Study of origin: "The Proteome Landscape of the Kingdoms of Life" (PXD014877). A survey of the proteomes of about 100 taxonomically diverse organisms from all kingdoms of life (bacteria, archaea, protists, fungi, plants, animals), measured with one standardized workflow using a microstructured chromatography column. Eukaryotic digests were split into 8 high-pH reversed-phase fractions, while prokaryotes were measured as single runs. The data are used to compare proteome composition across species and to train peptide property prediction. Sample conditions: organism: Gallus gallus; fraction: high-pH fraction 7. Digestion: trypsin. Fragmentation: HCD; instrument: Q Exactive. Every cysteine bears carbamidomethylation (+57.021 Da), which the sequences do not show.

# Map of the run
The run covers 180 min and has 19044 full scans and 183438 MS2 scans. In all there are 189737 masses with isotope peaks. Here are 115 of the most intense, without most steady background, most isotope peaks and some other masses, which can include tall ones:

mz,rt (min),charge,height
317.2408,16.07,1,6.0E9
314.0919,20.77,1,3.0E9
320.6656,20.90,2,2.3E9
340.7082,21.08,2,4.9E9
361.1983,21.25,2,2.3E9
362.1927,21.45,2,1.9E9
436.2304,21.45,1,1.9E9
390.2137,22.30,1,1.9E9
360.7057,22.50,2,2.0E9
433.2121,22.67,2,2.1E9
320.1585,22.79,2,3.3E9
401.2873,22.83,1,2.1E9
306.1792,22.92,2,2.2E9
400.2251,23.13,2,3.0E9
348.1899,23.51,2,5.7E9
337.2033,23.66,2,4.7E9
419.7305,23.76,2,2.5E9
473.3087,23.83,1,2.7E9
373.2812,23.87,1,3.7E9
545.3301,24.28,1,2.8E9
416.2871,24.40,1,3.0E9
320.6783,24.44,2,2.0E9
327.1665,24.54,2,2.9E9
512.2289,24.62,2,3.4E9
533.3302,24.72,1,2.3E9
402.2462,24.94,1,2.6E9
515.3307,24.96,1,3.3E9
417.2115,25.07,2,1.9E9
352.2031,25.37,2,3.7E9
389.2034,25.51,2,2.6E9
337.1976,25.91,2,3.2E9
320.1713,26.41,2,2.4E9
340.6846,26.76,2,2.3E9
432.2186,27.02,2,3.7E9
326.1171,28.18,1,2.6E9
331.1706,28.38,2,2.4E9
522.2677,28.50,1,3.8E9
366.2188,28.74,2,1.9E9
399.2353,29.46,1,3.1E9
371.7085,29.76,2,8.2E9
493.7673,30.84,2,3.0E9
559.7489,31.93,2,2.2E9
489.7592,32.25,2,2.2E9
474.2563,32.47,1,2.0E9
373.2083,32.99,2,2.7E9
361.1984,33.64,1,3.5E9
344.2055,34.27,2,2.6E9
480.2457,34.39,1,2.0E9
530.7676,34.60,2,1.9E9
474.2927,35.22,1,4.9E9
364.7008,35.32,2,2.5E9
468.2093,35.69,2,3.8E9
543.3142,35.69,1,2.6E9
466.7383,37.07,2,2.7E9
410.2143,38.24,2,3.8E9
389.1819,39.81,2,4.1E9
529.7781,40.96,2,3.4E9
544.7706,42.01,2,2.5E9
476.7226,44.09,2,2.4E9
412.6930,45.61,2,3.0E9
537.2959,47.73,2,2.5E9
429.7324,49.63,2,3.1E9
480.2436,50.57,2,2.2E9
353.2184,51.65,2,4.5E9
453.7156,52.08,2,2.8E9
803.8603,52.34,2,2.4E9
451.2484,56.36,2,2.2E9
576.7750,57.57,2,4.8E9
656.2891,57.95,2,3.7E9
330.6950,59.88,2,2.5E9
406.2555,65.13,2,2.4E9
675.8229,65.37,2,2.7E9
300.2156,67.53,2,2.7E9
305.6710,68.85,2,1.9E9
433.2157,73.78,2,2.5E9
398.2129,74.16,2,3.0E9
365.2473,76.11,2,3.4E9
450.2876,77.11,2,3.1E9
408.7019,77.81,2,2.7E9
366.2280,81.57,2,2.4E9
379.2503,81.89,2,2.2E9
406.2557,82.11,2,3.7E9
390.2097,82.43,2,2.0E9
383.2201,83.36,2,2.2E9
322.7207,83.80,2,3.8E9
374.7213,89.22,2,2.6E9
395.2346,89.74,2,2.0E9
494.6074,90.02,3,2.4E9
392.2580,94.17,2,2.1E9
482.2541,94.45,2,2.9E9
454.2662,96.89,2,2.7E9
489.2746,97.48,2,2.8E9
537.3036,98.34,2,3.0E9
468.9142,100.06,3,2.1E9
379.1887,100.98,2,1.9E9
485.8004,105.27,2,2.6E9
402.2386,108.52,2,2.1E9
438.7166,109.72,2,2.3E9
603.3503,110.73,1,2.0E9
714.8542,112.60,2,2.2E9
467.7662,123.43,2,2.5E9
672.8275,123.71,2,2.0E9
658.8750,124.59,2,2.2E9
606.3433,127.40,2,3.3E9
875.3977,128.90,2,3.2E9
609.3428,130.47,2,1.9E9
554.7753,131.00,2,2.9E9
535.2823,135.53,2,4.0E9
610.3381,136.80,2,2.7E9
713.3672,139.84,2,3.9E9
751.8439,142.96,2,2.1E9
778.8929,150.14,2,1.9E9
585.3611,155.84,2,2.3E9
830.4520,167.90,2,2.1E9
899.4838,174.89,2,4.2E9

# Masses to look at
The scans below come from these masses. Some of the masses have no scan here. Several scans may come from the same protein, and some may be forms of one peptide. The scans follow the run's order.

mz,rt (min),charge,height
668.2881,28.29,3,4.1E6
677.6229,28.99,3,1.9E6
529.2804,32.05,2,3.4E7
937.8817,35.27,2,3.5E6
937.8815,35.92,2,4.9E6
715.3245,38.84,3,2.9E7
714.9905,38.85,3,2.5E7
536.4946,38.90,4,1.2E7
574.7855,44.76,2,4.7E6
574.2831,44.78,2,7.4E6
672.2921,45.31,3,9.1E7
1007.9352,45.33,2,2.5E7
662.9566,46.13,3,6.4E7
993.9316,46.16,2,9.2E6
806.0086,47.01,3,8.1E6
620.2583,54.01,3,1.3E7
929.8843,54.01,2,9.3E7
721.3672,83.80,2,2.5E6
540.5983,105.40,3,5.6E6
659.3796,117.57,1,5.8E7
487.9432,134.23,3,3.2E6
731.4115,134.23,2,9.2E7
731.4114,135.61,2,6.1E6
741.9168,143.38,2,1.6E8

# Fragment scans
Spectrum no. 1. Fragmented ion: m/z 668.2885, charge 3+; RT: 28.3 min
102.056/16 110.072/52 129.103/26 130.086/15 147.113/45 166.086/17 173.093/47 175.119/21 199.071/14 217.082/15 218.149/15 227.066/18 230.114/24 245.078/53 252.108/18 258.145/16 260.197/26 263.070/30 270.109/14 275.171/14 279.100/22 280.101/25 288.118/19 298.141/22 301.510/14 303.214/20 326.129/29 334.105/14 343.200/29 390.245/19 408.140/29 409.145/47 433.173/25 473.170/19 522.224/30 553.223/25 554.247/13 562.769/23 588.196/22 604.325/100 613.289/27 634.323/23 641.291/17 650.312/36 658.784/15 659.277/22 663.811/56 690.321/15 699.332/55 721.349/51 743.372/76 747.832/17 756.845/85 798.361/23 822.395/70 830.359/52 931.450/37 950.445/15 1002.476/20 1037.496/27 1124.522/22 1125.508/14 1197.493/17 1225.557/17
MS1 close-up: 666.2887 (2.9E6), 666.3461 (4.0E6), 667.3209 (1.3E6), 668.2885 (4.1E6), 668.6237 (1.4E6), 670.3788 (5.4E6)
Fragment assignments:
147.113 → y1
303.214 → y2
634.323 → y5
721.349 → y6
822.395 → y7
950.445 → y8
1037.496 → y9
1124.522 → y10
562.769 → y10²⁺
1225.557 → y11
613.289 → y11²⁺
663.811 → y12²⁺
699.332 → y13²⁺
756.845 → y14²⁺
830.359 → y15²⁺
245.078 → b2
129.103 → y1-H2O
130.086 → y1-NH3
554.247 → y10-NH3²⁺
690.321 → y13-H2O²⁺
747.832 → y14-H2O²⁺
798.361 → y15-CH4SO²⁺
227.066 → b2-H2O
473.170 → b4-H2O
588.196 → b5-H2O
102.056 → a1
217.082 → a2
173.093 → internal-AT
230.114 → internal-QT
263.070 → internal-M[Oxidation]D
270.109 → internal-DAT-H2O
288.118 → internal-DAT
334.105 → internal-M[Oxidation]DA
433.173 → internal-VM[Oxidation]DA
Best candidate: EDVM[Oxidation]DATTSSQTSSEDRK
Probability: 0.99
Protein: Cytochrome b-c1 complex subunit Rieske, mitochondrial (UQCRFS1, Q5ZLR5)

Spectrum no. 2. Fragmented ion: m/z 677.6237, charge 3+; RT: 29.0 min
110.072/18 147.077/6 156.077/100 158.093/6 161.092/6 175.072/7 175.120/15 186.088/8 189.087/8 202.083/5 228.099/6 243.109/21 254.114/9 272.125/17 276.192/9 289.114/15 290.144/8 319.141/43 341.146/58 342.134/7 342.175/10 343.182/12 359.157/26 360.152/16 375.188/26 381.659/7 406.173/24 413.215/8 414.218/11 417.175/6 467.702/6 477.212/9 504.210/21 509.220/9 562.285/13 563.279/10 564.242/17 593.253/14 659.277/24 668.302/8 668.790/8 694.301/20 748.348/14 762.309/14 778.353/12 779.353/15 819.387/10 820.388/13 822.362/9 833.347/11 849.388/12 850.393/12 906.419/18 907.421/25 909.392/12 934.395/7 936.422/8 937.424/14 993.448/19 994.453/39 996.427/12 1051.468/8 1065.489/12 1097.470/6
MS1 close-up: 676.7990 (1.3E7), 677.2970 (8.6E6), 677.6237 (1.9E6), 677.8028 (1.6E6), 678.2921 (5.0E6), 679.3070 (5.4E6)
Fragment assignments:
175.120 → y1
290.144 → y2
593.253 → y5
694.301 → y6
822.362 → y7
909.392 → y8
996.427 → y9
1097.470 → y10
762.309 → b6
381.659 → b6²⁺
833.347 → b7
417.175 → b7²⁺
934.395 → b8
467.702 → b8²⁺
158.093 → y1-NH3
509.220 → b9-H2O²⁺
Best candidate: REDVM[Oxidation]DATTSSQTSSEDR
Probability: 0.99
Protein: Cytochrome b-c1 complex subunit Rieske, mitochondrial (UQCRFS1, Q5ZLR5)

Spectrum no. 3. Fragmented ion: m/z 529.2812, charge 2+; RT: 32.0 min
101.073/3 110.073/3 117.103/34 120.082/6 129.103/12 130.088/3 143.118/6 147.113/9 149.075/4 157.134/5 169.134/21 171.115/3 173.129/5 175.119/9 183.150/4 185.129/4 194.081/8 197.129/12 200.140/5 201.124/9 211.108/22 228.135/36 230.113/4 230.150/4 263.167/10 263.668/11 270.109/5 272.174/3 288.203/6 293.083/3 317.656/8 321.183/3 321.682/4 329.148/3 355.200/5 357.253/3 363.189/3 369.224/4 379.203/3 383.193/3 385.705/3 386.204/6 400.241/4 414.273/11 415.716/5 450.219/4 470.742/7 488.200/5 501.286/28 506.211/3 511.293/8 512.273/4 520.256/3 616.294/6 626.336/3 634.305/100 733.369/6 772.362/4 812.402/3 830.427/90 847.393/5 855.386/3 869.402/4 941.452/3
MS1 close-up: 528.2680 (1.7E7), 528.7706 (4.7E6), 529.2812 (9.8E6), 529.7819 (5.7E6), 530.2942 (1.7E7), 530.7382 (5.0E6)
Fragment assignments:
147.113 → y1
363.189 → y3
450.219 → y4
634.305 → y6
317.656 → y6²⁺
733.369 → y7
830.427 → y8
415.716 → y8²⁺
228.135 → b2
129.103 → y1-H2O
130.088 → y1-NH3
616.294 → y6-H2O
941.452 → y9-NH3
470.742 → y9-H2O²⁺
211.108 → b2-NH3
200.140 → a2
169.134 → internal-PV-CO
197.129 → internal-PV
488.200 → internal-PSSSE
Best candidate: VQPVPSSSEK
Probability: 0.99
Protein: Cytoplasmic linker associated protein 1 (CLASP1, A0A1D5NYY2)

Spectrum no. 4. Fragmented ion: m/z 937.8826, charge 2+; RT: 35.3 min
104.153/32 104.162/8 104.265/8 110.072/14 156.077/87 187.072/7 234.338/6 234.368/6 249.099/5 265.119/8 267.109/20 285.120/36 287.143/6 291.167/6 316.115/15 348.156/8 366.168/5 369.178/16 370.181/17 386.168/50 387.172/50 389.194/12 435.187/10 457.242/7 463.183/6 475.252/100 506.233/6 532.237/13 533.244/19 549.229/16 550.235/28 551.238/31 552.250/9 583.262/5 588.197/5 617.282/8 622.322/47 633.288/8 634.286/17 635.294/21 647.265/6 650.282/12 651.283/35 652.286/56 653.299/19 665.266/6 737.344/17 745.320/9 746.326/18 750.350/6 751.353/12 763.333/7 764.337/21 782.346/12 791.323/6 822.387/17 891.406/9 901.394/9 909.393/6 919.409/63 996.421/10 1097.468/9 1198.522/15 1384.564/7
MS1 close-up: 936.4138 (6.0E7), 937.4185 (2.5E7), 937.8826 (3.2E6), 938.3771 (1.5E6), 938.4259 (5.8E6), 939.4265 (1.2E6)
Relative to scan 1, the neutral mass is about 128.09 Da lighter. Shifted by that mass, divided by the ion's charge: scan 1's y9 to 909.393 (y8 here), y10 to 996.421 (y9 here), y11 to 1097.468 (y10 here), y11²⁺ to 549.229 (y10²⁺ here), y13²⁺ to 635.294 (y12²⁺ here).
Fragment assignments:
909.393 → y8
996.421 → y9
1097.468 → y10
549.229 → y10²⁺
1198.522 → y11
635.294 → y12²⁺
1384.564 → y13
588.197 → b5-H2O
Best candidate: EDVM[Oxidation]DATTSSQTSSEDR
Probability: 0.90
Protein: Cytochrome b-c1 complex subunit Rieske, mitochondrial (UQCRFS1, Q5ZLR5)

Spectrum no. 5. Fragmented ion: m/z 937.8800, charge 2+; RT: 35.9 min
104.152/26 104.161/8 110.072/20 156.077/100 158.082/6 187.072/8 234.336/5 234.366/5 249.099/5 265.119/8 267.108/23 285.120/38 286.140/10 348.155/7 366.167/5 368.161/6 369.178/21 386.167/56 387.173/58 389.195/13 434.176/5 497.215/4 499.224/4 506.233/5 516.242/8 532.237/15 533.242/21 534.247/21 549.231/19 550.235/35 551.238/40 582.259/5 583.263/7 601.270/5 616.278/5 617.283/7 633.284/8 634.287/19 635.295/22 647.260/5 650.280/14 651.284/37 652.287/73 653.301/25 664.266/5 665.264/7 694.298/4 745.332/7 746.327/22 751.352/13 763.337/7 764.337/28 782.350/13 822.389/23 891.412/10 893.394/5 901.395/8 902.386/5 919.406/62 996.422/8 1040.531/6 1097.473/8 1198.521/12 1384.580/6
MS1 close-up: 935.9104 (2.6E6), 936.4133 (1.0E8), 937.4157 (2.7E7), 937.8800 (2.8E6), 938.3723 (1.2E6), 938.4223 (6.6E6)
The same precursor as scan 4. The peaks in common include that scan's y9, y10, y10²⁺, y11 and y13.
Fragment assignments:
694.298 → y6
996.422 → y9
1097.473 → y10
549.231 → y10²⁺
1198.521 → y11
1384.580 → y13
Best candidate: EDVM[Oxidation]DATTSSQTSSEDR
Probability: 0.90
Protein: Cytochrome b-c1 complex subunit Rieske, mitochondrial (UQCRFS1, Q5ZLR5)

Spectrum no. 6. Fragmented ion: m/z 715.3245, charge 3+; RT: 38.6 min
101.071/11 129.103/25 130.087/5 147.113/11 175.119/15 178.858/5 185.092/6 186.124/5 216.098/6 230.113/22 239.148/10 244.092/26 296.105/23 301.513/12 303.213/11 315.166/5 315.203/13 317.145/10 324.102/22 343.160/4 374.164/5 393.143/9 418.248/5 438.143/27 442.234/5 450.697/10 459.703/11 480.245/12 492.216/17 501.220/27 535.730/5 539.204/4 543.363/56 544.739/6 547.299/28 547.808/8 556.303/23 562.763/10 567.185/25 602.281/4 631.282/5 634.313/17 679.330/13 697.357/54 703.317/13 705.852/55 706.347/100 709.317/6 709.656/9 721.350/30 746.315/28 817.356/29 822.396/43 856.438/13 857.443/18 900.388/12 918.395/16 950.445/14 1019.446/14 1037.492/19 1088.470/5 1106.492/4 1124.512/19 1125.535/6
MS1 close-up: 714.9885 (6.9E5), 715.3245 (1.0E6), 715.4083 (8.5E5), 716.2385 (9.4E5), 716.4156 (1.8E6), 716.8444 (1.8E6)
Fragment assignments:
147.113 → y1
303.213 → y2
418.248 → y3
634.313 → y5
721.350 → y6
822.396 → y7
950.445 → y8
1037.492 → y9
1124.512 → y10
562.763 → y10²⁺
631.282 → b5
746.315 → b6
817.356 → b7
918.395 → b8
459.703 → b8²⁺
1019.446 → b9
1106.492 → b10
129.103 → y1-H2O
130.087 → y1-NH3
900.388 → b8-H2O
450.697 → b8-H2O²⁺
501.220 → b9-H2O²⁺
1088.470 → b10-H2O
544.739 → b10-H2O²⁺
709.317 → precursor-NH3³⁺
317.145 → internal-SQT
101.071 → Imm-Q
709.656 → precursor-NH3³⁺ 13C
Best candidate: REDVMDATTSSQTSSEDRK with an M+1 precursor
Probability: 0.99
Protein: Cytochrome b-c1 complex subunit Rieske, mitochondrial (UQCRFS1, Q5ZLR5)

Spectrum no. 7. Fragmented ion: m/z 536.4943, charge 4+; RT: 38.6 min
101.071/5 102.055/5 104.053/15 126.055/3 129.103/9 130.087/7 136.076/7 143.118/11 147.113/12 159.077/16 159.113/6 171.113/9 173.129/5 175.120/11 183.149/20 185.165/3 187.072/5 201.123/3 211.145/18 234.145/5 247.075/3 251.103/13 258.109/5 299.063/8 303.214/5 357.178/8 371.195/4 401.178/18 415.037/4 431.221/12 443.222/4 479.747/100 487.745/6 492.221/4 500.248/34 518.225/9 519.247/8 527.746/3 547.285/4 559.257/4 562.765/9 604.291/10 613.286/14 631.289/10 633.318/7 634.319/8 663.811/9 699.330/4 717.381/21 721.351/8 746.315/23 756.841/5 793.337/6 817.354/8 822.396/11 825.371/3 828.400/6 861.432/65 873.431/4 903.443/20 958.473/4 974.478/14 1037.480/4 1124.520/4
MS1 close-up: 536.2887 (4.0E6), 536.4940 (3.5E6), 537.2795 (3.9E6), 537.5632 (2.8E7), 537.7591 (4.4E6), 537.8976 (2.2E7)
Against scan 1, this peptide measures about 140.10 Da heavier. Recurring here: that scan's y7, y9, y10, y10²⁺, y11²⁺, y12²⁺, y13²⁺ and y14²⁺.
Fragment assignments:
147.113 → y1
303.214 → y2
547.285 → y4
634.319 → y5
721.351 → y6
822.396 → y7
1037.480 → y9
519.247 → y9²⁺
1124.520 → y10
562.765 → y10²⁺
613.286 → y11²⁺
663.811 → y12²⁺
699.330 → y13²⁺
756.841 → y14²⁺
401.178 → b3
500.248 → b4
631.289 → b5
746.315 → b6
817.354 → b7
129.103 → y1-H2O
130.087 → y1-NH3
101.071 → Imm-Q
102.055 → Imm-E
104.053 → Imm-M
Best candidate: REDVMDATTSSQTSSEDRK
Probability: 0.99
Protein: Cytochrome b-c1 complex subunit Rieske, mitochondrial (UQCRFS1, Q5ZLR5)

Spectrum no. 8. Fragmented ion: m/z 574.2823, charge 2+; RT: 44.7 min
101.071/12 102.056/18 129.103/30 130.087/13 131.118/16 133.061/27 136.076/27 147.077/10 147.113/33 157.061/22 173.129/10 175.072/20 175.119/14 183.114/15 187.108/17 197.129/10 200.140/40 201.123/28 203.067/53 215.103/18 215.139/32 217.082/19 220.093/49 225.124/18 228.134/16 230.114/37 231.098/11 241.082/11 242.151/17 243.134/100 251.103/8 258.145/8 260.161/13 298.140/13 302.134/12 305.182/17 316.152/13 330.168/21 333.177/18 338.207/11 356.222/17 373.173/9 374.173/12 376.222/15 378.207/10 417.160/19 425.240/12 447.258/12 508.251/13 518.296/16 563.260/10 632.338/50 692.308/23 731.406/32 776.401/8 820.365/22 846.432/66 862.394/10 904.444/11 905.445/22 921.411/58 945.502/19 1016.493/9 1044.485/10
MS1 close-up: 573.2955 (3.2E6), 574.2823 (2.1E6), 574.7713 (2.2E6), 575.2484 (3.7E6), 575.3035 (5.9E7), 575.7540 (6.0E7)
Fragment assignments:
147.113 → y1
305.182 → y3
376.222 → y4
447.258 → y5
518.296 → y6
632.338 → y7
731.406 → y8
846.432 → y9
945.502 → y10
203.067 → b2
302.134 → b3
417.160 → b4
129.103 → y1-H2O
130.087 → y1-NH3
200.140 → y2-H2O
201.123 → y2-NH3
175.072 → a2
230.114 → internal-AAS
Best candidate: SDVDVNAAASAK
Probability: 0.99
Protein: Cytoplasmic linker associated protein 1 (CLASP1, A0A1D5NYY2)

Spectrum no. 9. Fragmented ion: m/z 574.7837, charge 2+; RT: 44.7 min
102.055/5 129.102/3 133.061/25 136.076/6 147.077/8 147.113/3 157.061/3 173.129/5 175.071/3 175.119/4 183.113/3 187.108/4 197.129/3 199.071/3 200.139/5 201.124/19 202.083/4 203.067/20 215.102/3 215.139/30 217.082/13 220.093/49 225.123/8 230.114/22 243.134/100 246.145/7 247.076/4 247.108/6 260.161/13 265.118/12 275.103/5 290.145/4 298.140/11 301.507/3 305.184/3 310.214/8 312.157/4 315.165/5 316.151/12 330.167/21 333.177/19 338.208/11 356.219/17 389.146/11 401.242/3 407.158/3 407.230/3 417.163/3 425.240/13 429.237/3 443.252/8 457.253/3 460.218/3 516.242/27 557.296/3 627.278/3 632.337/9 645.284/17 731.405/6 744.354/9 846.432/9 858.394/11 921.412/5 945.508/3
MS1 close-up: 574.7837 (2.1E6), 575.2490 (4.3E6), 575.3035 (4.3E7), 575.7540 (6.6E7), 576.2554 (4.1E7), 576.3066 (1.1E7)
Fragment assignments:
147.113 → y1
305.184 → y3
632.337 → y7
731.405 → y8
846.432 → y9
945.508 → y10
203.067 → b2
417.163 → b4
129.102 → y1-H2O
200.139 → y2-H2O
201.124 → y2-NH3
175.071 → a2
Best candidate: SDVDVNAAASAK with an M+1 precursor
Probability: 0.90
Protein: Cytoplasmic linker associated protein 1 (CLASP1, A0A1D5NYY2)

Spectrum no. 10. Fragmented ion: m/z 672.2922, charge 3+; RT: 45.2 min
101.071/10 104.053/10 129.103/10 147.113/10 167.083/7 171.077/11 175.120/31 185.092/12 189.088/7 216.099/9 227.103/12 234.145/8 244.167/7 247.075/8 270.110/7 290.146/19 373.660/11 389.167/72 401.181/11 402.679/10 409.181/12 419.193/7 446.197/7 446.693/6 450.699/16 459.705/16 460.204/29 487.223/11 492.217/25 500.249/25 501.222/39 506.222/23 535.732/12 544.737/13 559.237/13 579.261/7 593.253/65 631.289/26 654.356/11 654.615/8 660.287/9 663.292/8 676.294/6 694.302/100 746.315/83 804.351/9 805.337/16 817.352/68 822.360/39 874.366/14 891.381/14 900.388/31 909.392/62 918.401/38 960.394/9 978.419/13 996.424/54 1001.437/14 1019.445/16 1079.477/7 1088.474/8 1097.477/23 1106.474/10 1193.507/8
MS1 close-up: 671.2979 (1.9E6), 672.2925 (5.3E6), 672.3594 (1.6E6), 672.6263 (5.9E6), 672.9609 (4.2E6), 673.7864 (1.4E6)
Against scan 2, the neutral mass is about 15.99 Da lighter. The peaks in common include scan 2's y1, y2, y5, y6, y7, y8, y9 and y10. Shifted by that mass, divided by the ion's charge: that scan's b6 to 746.315, b6²⁺ to 373.660, b7 to 817.352, b7²⁺ to 409.181, b8 to 918.401.
Fragment assignments:
175.120 → y1
290.146 → y2
419.193 → y3
506.222 → y4
593.253 → y5
694.302 → y6
822.360 → y7
909.392 → y8
996.424 → y9
1097.477 → y10
401.181 → b3
500.249 → b4
631.289 → b5
746.315 → b6
373.660 → b6²⁺
817.352 → b7
409.181 → b7²⁺
918.401 → b8
459.705 → b8²⁺
1019.445 → b9
1106.474 → b10
1193.507 → b11
676.294 → y6-H2O
804.351 → y7-H2O
805.337 → y7-NH3
402.679 → y7-H2O²⁺
891.381 → y8-H2O
446.197 → y8-H2O²⁺
446.693 → y8-NH3²⁺
978.419 → y9-H2O
900.388 → b8-H2O
450.699 → b8-H2O²⁺
1001.437 → b9-H2O
501.222 → b9-H2O²⁺
1088.474 → b10-H2O
544.737 → b10-H2O²⁺
171.077 → internal-TS-H2O
189.088 → internal-TS
216.099 → internal-SQ
247.075 → internal-MD
389.167 → internal-DATT
101.071 → Imm-Q
104.053 → Imm-M
Best candidate: REDVMDATTSSQTSSEDR
Probability: 0.99
Protein: Cytochrome b-c1 complex subunit Rieske, mitochondrial (UQCRFS1, Q5ZLR5)

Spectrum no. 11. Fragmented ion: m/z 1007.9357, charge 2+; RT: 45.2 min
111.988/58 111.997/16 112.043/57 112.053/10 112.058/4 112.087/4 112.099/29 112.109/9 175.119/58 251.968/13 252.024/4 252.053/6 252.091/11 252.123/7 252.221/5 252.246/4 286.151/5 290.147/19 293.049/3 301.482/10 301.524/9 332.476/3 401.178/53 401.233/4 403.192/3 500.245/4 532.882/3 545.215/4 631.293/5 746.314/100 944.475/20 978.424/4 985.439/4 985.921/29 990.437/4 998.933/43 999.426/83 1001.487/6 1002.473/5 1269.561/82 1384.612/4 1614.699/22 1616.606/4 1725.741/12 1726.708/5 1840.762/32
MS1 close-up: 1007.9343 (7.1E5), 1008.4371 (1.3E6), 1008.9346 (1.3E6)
Same neutral mass as scan 10, at another charge and at about the same time. Recurring here: scan 10's b3, b4, b5, b6, y1 and y2.
Fragment assignments:
175.119 → y1
290.147 → y2
1269.561 → y12
1614.699 → y15
286.151 → b2
401.178 → b3
500.245 → b4
631.293 → b5
746.314 → b6
1725.741 → b16
1840.762 → b17
978.424 → y9-H2O
998.933 → precursor-H2O²⁺
999.426 → precursor-NH3²⁺
112.087 → Imm-R-NH3
Best candidate: REDVMDATTSSQTSSEDR
Probability: 0.90
Protein: Cytochrome b-c1 complex subunit Rieske, mitochondrial (UQCRFS1, Q5ZLR5)

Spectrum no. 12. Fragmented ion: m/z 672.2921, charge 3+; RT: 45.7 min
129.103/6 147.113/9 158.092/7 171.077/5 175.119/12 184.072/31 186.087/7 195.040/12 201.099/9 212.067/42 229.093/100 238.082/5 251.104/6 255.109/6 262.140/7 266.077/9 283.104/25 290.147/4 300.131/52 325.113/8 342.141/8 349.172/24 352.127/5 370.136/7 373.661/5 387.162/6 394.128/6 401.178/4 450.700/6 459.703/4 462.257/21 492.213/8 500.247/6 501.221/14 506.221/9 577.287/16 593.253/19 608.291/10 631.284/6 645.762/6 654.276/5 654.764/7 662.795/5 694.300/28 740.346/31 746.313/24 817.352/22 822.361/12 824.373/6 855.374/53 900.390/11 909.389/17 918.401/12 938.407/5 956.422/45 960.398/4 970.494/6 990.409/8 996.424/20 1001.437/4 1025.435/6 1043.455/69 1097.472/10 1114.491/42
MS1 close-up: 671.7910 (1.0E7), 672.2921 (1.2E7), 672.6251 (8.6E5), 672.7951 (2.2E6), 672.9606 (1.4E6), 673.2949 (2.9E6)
The same precursor as scan 10. The peaks in common include that scan's y2, y4, y5, y6, y7, y8, y9 and y10.
Fragment assignments:
175.119 → y1
290.147 → y2
506.221 → y4
593.253 → y5
694.300 → y6
822.361 → y7
909.389 → y8
996.424 → y9
1097.472 → y10
401.178 → b3
500.247 → b4
631.284 → b5
746.313 → b6
373.661 → b6²⁺
817.352 → b7
918.401 → b8
459.703 → b8²⁺
158.092 → y1-NH3
900.390 → b8-H2O
450.700 → b8-H2O²⁺
1001.437 → b9-H2O
501.221 → b9-H2O²⁺
Best candidate: REDVMDATTSSQTSSEDR
Probability: 0.99
Protein: Cytochrome b-c1 complex subunit Rieske, mitochondrial (UQCRFS1, Q5ZLR5)
Probably mixed in: NNASTDYDLSDK (2+, m/z 671.79): y1 147.113, b2 229.093, y2 262.140, b3 300.131, y3 349.172, b4 387.162, y4 462.257, y5 577.287, y6 740.346, y7 855.374, y8 956.422, y9 1043.455, y10 1114.491

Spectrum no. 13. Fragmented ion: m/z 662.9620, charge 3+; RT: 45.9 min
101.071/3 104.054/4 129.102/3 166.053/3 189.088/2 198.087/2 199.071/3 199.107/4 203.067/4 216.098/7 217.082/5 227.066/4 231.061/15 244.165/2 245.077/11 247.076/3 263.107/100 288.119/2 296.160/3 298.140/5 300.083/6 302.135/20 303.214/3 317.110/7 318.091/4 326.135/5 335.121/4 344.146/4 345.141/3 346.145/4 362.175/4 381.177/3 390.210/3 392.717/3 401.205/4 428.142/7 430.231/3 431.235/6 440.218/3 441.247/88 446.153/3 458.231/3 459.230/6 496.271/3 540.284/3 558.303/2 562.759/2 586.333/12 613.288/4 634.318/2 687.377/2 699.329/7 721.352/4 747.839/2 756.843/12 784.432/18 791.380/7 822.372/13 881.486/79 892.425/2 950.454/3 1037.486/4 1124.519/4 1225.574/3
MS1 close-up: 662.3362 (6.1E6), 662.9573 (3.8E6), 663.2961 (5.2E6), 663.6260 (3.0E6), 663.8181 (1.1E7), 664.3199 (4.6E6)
Relative to scan 1, the neutral mass is about 15.98 Da lighter. Shared peaks include that scan's y8, y9, y10, y10²⁺, y11, y11²⁺, y13²⁺ and y14²⁺. Shifted by that mass, divided by the ion's charge: scan 1's y15²⁺ to 822.372.
Fragment assignments:
303.214 → y2
634.318 → y5
721.352 → y6
950.454 → y8
1037.486 → y9
1124.519 → y10
562.759 → y10²⁺
1225.574 → y11
613.288 → y11²⁺
699.329 → y13²⁺
756.843 → y14²⁺
822.372 → y15²⁺
245.077 → b2
344.146 → b3
129.102 → y1-H2O
747.839 → y14-H2O²⁺
227.066 → b2-H2O
326.135 → b3-H2O
217.082 → a2
101.071 → Imm-Q
104.054 → Imm-M
Best candidate: EDVMDATTSSQTSSEDRK
Probability: 0.90
Protein: Cytochrome b-c1 complex subunit Rieske, mitochondrial (UQCRFS1, Q5ZLR5)

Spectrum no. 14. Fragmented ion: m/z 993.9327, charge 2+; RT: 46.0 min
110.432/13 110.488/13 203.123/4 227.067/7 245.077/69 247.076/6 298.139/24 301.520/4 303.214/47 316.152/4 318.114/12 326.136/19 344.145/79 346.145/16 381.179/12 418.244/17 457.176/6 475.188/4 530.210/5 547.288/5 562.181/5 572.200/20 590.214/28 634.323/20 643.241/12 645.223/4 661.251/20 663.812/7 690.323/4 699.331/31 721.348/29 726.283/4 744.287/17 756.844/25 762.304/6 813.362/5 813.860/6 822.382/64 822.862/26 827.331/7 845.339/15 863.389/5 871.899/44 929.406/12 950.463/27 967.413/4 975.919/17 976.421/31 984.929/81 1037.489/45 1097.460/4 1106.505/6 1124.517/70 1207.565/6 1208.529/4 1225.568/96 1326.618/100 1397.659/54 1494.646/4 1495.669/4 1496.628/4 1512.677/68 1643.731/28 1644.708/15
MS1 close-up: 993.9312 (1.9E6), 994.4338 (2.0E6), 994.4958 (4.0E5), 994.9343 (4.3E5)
Same neutral mass as scan 13, at another charge and at about the same time. The peaks in common include scan 13's y5, y6, y8, y9, y10, y11, y13²⁺ and y14²⁺.
Fragment assignments:
303.214 → y2
418.244 → y3
547.288 → y4
634.323 → y5
721.348 → y6
950.463 → y8
1037.489 → y9
1124.517 → y10
1225.568 → y11
1326.618 → y12
663.812 → y12²⁺
1397.659 → y13
699.331 → y13²⁺
1512.677 → y14
756.844 → y14²⁺
1643.731 → y15
871.899 → y16²⁺
929.406 → y17²⁺
245.077 → b2
344.145 → b3
475.188 → b4
590.214 → b5
661.251 → b6
762.304 → b7
1106.505 → y10-H2O
1207.565 → y11-H2O
1208.529 → y11-NH3
690.323 → y13-H2O²⁺
1495.669 → y14-NH3
813.362 → y15-H2O²⁺
813.860 → y15-NH3²⁺
863.389 → y16-NH3²⁺
227.067 → b2-H2O
326.136 → b3-H2O
457.176 → b4-H2O
572.200 → b5-H2O
643.241 → b6-H2O
744.287 → b7-H2O
845.339 → b8-H2O
316.152 → a3
984.929 → precursor-H2O²⁺
247.076 → internal-MD
318.114 → internal-MDA
346.145 → internal-DVM
Best candidate: EDVMDATTSSQTSSEDRK
Probability: 0.99
Protein: Cytochrome b-c1 complex subunit Rieske, mitochondrial (UQCRFS1, Q5ZLR5)

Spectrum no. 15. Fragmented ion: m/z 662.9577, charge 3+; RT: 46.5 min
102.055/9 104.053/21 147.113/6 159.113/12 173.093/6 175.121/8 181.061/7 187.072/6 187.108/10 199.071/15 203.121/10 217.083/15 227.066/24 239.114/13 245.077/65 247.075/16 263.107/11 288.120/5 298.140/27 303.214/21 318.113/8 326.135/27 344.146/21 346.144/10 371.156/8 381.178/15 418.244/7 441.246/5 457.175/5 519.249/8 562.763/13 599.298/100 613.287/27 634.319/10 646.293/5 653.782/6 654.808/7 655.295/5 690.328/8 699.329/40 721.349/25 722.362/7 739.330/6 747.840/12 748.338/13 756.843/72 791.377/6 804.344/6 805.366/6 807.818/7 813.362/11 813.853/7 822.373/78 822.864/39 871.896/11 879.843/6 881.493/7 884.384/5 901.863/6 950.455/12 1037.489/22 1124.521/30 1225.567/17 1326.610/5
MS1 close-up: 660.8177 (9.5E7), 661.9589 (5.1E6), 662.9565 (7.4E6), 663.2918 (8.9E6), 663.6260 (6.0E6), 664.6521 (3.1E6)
The same neutral mass as scan 14, in a different charge state and at about the same time. The peaks in common include that scan's y8, y9, y10, y11, y12, y13²⁺, y14²⁺ and y16²⁺.
Fragment assignments:
147.113 → y1
303.214 → y2
418.244 → y3
634.319 → y5
721.349 → y6
950.455 → y8
1037.489 → y9
519.249 → y9²⁺
1124.521 → y10
562.763 → y10²⁺
1225.567 → y11
613.287 → y11²⁺
1326.610 → y12
699.329 → y13²⁺
756.843 → y14²⁺
871.896 → y16²⁺
245.077 → b2
344.146 → b3
805.366 → y7-NH3
654.808 → y12-H2O²⁺
655.295 → y12-NH3²⁺
690.328 → y13-H2O²⁺
747.840 → y14-H2O²⁺
813.362 → y15-H2O²⁺
813.853 → y15-NH3²⁺
227.066 → b2-H2O
326.135 → b3-H2O
457.175 → b4-H2O
102.055 → a1
217.083 → a2
173.093 → internal-AT
187.072 → internal-DA
247.075 → internal-MD
288.120 → internal-DAT
318.113 → internal-MDA
346.144 → internal-DVM
104.053 → Imm-M
748.338 → y14-H2O²⁺ 13C
Best candidate: EDVMDATTSSQTSSEDRK
Probability: 0.99
Protein: Cytochrome b-c1 complex subunit Rieske, mitochondrial (UQCRFS1, Q5ZLR5)

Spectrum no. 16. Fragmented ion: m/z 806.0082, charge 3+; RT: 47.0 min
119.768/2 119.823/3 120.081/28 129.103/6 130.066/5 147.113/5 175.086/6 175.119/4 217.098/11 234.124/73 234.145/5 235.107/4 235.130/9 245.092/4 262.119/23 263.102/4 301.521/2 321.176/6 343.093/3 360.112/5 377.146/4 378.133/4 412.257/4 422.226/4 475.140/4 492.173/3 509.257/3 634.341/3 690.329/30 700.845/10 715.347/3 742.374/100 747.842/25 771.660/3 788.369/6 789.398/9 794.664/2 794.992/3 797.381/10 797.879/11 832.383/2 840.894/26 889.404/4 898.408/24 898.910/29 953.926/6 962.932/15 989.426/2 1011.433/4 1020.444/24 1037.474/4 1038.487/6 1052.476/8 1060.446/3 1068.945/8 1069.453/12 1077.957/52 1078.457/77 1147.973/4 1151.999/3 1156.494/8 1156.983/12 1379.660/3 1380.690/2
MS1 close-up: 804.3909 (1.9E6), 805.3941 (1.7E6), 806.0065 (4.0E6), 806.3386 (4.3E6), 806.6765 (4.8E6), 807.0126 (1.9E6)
Fragment assignments:
147.113 → y1
234.145 → y2
321.176 → y3
422.226 → y4
509.257 → y5
1379.660 → y14
690.329 → y14²⁺
747.842 → y15²⁺
797.381 → y16²⁺
840.894 → y17²⁺
898.408 → y18²⁺
962.932 → y19²⁺
1020.444 → y20²⁺
1077.957 → y21²⁺
262.119 → b2
377.146 → b3
492.173 → b4
129.103 → y1-H2O
788.369 → y16-H2O²⁺
832.383 → y17-NH3²⁺
889.404 → y18-H2O²⁺
953.926 → y19-H2O²⁺
1011.433 → y20-H2O²⁺
1068.945 → y21-H2O²⁺
1069.453 → y21-NH3²⁺
245.092 → b2-NH3
234.124 → a2
235.107 → internal-FD-CO
263.102 → internal-FD
378.133 → internal-FDD
120.081 → Imm-F
797.879 → y16²⁺ 13C
898.910 → y18²⁺ 13C
1078.457 → y21²⁺ 13C
Best candidate: NFDDEDSVDGNRPSSANSSTSSK
Probability: 0.99
Protein: Cytoplasmic linker associated protein 1 (CLASP1, A0A1D5NYY2)

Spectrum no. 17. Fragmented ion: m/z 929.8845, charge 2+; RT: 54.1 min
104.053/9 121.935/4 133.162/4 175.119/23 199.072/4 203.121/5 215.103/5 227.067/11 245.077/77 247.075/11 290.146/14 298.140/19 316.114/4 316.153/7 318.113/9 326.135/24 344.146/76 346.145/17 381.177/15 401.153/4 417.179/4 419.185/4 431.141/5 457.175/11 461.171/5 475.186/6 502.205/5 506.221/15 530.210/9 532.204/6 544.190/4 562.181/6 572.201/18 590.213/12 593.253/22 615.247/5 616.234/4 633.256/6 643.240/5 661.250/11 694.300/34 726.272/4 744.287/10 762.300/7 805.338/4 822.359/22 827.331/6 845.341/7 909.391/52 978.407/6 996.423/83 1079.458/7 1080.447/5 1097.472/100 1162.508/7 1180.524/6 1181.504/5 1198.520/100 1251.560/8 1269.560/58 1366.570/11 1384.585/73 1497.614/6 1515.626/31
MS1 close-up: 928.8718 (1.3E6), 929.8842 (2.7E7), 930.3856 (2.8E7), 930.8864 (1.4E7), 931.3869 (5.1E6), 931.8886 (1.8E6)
Compared with scan 5, this peptide measures about 15.99 Da lighter. Shared peaks include scan 5's y6, y9, y10, y11 and y13.
Fragment assignments:
175.119 → y1
290.146 → y2
419.185 → y3
506.221 → y4
593.253 → y5
694.300 → y6
822.359 → y7
909.391 → y8
996.423 → y9
1097.472 → y10
1198.520 → y11
1269.560 → y12
1384.585 → y13
1515.626 → y14
245.077 → b2
344.146 → b3
475.186 → b4
590.213 → b5
661.250 → b6
762.300 → b7
805.338 → y7-NH3
978.407 → y9-H2O
1079.458 → y10-H2O
1080.447 → y10-NH3
1181.504 → y11-NH3
1366.570 → y13-H2O
1497.614 → y14-H2O
227.067 → b2-H2O
326.135 → b3-H2O
457.175 → b4-H2O
572.201 → b5-H2O
643.240 → b6-H2O
744.287 → b7-H2O
845.341 → b8-H2O
316.153 → a3
633.256 → a6
215.103 → internal-DV
247.075 → internal-MD
318.113 → internal-MDA
346.145 → internal-DVM
417.179 → internal-VMDA
461.171 → internal-DVMD
104.053 → Imm-M
Best candidate: EDVMDATTSSQTSSEDR
Probability: 0.99
Protein: Cytochrome b-c1 complex subunit Rieske, mitochondrial (UQCRFS1, Q5ZLR5)

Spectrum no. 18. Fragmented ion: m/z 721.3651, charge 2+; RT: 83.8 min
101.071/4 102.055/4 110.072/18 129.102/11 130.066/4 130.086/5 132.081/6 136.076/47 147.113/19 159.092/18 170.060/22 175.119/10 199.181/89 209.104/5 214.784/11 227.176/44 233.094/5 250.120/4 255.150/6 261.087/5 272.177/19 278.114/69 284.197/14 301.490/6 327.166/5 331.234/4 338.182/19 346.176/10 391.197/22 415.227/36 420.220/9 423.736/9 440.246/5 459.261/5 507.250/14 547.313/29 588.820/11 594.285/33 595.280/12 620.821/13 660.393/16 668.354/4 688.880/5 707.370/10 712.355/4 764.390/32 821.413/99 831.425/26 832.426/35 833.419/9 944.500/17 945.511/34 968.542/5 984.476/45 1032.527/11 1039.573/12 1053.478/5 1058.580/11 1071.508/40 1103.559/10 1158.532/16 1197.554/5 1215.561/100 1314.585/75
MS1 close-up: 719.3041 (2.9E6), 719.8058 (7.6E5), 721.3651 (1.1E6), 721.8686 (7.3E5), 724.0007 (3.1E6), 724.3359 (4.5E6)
Fragment assignments:
175.119 → y1
420.220 → y4
507.250 → y5
594.285 → y6
707.370 → y7
764.390 → y8
821.413 → y9
984.476 → y10
1071.508 → y11
1158.532 → y12
1215.561 → y13
227.176 → b2
284.197 → b3
346.176 → y3-NH3
1197.554 → y13-H2O
440.246 → b5-H2O
199.181 → a2
278.114 → internal-YGG
391.197 → internal-YGGL
136.076 → Imm-Y
Best candidate: LLGSSYGGLSSGTSR
Probability: 0.99
Protein: Cytoplasmic linker associated protein 1 (CLASP1, A0A1D5NYY2)

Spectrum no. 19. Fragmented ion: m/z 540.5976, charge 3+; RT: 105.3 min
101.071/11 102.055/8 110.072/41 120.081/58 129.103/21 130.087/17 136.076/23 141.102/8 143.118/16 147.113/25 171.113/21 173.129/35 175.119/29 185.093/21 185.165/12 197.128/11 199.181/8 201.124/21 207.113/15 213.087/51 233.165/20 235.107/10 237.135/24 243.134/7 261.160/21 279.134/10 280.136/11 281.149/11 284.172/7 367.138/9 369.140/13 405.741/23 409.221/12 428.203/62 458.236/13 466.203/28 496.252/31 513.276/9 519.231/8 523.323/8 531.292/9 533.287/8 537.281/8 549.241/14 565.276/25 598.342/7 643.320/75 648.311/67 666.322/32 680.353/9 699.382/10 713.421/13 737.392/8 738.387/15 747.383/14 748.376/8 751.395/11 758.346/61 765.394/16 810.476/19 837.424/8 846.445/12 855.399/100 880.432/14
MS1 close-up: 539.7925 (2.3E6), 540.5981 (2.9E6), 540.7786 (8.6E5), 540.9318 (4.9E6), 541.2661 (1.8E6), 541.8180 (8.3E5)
Fragment assignments:
175.119 → y1
409.221 → y3
496.252 → y4
643.320 → y5
758.346 → y6
855.399 → y7
428.203 → y7²⁺
237.135 → b2
466.203 → b4
565.276 → b5
666.322 → b6
765.394 → b7
648.311 → b6-H2O
747.383 → b7-H2O
537.281 → a5
737.392 → a7
173.129 → internal-VT-CO
185.093 → internal-PD-CO
197.128 → internal-VP
201.124 → internal-VT
207.113 → internal-FS-CO
213.087 → internal-PD
235.107 → internal-FS
367.138 → internal-HND
110.072 → Imm-H
120.081 → Imm-F
136.076 → Imm-Y
Best candidate: VHNDVTVPDFSAYR
Probability: 0.99
Protein: Cytochrome b-c1 complex subunit Rieske, mitochondrial (UQCRFS1, Q5ZLR5)

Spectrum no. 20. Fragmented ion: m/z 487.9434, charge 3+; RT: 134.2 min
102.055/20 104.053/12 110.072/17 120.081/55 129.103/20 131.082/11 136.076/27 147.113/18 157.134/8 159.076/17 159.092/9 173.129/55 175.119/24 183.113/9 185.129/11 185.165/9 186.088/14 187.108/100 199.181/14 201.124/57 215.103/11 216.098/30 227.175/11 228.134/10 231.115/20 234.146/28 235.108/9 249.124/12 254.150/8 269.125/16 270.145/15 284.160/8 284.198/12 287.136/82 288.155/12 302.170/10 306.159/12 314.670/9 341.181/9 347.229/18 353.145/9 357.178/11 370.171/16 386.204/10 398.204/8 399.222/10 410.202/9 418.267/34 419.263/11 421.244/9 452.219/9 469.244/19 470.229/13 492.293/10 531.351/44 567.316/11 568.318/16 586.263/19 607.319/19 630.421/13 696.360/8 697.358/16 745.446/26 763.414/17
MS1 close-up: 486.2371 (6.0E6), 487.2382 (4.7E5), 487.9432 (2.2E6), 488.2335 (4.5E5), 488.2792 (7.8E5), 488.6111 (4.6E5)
Fragment assignments:
147.113 → y1
234.146 → y2
347.229 → y3
418.267 → y4
531.351 → y5
630.421 → y6
745.446 → y7
201.124 → b2
288.155 → b3
129.103 → y1-H2O
183.113 → b2-H2O
270.145 → b3-H2O
173.129 → a2
284.198 → internal-VLA
399.222 → internal-ADVL
Best candidate: ISSLSASADVLALSK
Probability: 0.99
Protein: Cytochrome b-c1 complex subunit Rieske, mitochondrial (UQCRFS1, Q5ZLR5)

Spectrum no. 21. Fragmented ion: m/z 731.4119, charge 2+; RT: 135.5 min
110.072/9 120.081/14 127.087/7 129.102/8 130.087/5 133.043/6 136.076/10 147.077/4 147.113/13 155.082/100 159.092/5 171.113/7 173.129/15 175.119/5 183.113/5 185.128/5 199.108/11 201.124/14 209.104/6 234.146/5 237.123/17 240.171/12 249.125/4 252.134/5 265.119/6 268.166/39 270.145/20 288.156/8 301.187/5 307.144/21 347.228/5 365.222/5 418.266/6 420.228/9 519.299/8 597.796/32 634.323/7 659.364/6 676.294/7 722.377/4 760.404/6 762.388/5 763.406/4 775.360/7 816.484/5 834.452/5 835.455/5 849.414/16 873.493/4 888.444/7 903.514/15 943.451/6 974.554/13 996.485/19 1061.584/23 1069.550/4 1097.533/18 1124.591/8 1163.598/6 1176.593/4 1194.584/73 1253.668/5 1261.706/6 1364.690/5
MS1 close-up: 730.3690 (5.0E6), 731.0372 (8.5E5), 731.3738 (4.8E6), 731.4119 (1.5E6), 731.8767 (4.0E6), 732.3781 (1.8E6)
Same neutral mass as scan 20, at another charge. Shared peaks include scan 20's b2, b3, y1, y2, y3 and y4.
Fragment assignments:
147.113 → y1
234.146 → y2
347.228 → y3
418.266 → y4
816.484 → y8
903.514 → y9
974.554 → y10
1061.584 → y11
1261.706 → y13
201.124 → b2
288.156 → b3
129.102 → y1-H2O
130.087 → y1-NH3
183.113 → b2-H2O
270.145 → b3-H2O
173.129 → a2
Best candidate: ISSLSASADVLALSK
Probability: 0.99
Protein: Cytochrome b-c1 complex subunit Rieske, mitochondrial (UQCRFS1, Q5ZLR5)

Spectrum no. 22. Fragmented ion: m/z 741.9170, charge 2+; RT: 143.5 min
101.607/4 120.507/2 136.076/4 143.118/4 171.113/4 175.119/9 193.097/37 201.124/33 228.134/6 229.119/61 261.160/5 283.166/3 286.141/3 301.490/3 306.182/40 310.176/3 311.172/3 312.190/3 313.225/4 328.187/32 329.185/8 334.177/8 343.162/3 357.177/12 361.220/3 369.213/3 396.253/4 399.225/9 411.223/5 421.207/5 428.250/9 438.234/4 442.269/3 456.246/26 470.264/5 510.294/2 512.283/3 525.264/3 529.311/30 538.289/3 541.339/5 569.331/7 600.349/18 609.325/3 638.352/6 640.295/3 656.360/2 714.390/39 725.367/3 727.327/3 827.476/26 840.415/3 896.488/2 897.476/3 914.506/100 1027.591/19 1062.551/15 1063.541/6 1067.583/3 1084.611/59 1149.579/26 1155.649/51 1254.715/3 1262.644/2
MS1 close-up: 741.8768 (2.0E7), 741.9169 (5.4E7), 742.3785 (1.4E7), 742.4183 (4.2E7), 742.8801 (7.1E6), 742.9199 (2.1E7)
Fragment assignments:
175.119 → y1
361.220 → y3
529.311 → y5
600.349 → y6
714.390 → y7
827.476 → y8
914.506 → y9
1027.591 → y10
1084.611 → y11
1155.649 → y12
1254.715 → y13
229.119 → b2
328.187 → b3
399.225 → b4
456.246 → b5
569.331 → b6
656.360 → b7
512.283 → y5-NH3
896.488 → y9-H2O
897.476 → y9-NH3
1067.583 → y11-NH3
310.176 → b3-H2O
438.234 → b5-H2O
638.352 → b7-H2O
201.124 → a2
428.250 → a5
541.339 → a6
143.118 → internal-VA-CO
171.113 → internal-VA
228.134 → internal-LN
Best candidate: DLVAGISLNAPASVR
Probability: 0.99
Protein: Cytochrome b-c1 complex subunit Rieske, mitochondrial (UQCRFS1, Q5ZLR5)

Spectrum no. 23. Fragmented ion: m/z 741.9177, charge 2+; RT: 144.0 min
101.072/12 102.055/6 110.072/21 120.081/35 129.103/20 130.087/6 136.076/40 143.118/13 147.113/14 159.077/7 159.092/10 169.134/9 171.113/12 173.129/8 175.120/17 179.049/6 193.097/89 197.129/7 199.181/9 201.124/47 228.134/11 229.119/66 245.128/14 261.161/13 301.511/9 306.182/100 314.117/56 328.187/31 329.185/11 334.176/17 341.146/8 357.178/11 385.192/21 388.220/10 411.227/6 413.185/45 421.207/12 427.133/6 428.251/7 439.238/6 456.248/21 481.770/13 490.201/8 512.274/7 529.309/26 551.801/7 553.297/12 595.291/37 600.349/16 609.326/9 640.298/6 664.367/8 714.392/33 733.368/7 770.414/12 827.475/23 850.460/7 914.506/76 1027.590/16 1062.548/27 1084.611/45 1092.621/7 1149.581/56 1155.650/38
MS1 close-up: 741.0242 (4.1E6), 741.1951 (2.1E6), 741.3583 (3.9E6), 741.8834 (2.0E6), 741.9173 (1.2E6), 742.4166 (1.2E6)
Same precursor as scan 22. The peaks in common include scan 22's y5, y6, y7, y8, y9, y10, y11 and y12.
Fragment assignments:
175.120 → y1
529.309 → y5
600.349 → y6
714.392 → y7
827.475 → y8
914.506 → y9
1027.590 → y10
1084.611 → y11
1155.650 → y12
229.119 → b2
328.187 → b3
456.248 → b5
201.124 → a2
428.251 → a5
228.134 → internal-VAG
329.185 → internal-AGIS
Best candidate: DLVAGISLNAPASVR
Probability: 0.99
Protein: Cytochrome b-c1 complex subunit Rieske, mitochondrial (UQCRFS1, Q5ZLR5)

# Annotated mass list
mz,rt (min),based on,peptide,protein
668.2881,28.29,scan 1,EDVM[Oxidation]DATTSSQTSSEDRK,UQCRFS1
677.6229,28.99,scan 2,REDVM[Oxidation]DATTSSQTSSEDR,UQCRFS1
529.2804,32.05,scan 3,VQPVPSSSEK,CLASP1
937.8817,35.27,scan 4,EDVM[Oxidation]DATTSSQTSSEDR,UQCRFS1
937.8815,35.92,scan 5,EDVM[Oxidation]DATTSSQTSSEDR,UQCRFS1
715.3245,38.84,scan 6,REDVMDATTSSQTSSEDRK with an M+1 precursor,UQCRFS1
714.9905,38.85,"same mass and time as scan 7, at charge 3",REDVMDATTSSQTSSEDRK,UQCRFS1
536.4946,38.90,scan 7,REDVMDATTSSQTSSEDRK,UQCRFS1
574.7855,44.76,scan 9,SDVDVNAAASAK with an M+1 precursor,CLASP1
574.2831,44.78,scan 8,SDVDVNAAASAK,CLASP1
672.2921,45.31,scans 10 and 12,REDVMDATTSSQTSSEDR,UQCRFS1
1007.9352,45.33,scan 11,REDVMDATTSSQTSSEDR,UQCRFS1
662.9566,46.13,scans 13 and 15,EDVMDATTSSQTSSEDRK,UQCRFS1
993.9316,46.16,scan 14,EDVMDATTSSQTSSEDRK,UQCRFS1
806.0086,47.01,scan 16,NFDDEDSVDGNRPSSANSSTSSK,CLASP1
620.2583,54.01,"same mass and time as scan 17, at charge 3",EDVMDATTSSQTSSEDR,UQCRFS1
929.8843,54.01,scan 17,EDVMDATTSSQTSSEDR,UQCRFS1
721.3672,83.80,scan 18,LLGSSYGGLSSGTSR,CLASP1
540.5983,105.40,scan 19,VHNDVTVPDFSAYR,UQCRFS1
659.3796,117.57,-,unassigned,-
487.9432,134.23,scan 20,ISSLSASADVLALSK,UQCRFS1
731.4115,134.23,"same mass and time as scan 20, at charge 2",ISSLSASADVLALSK,UQCRFS1
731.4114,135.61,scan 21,ISSLSASADVLALSK,UQCRFS1
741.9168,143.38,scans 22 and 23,DLVAGISLNAPASVR,UQCRFS1

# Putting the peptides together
- Scans 1, 2, 4, 5, 6, 7, 10, 11, 12, 13, 14, 15, 17, 19, 20, 21, 22 and 23: 7 peptides of Cytochrome b-c1 complex subunit Rieske, mitochondrial (UQCRFS1, Q5ZLR5). These scans cover residues 61-75, 77-109 and 135-149 of its 272 residues.
- Scans 3, 8, 9, 16 and 18: 4 peptides of Cytoplasmic linker associated protein 1 (CLASP1, A0A1D5NYY2). These scans cover residues 240-262, 600-611 and 684-708 of its 1495 residues.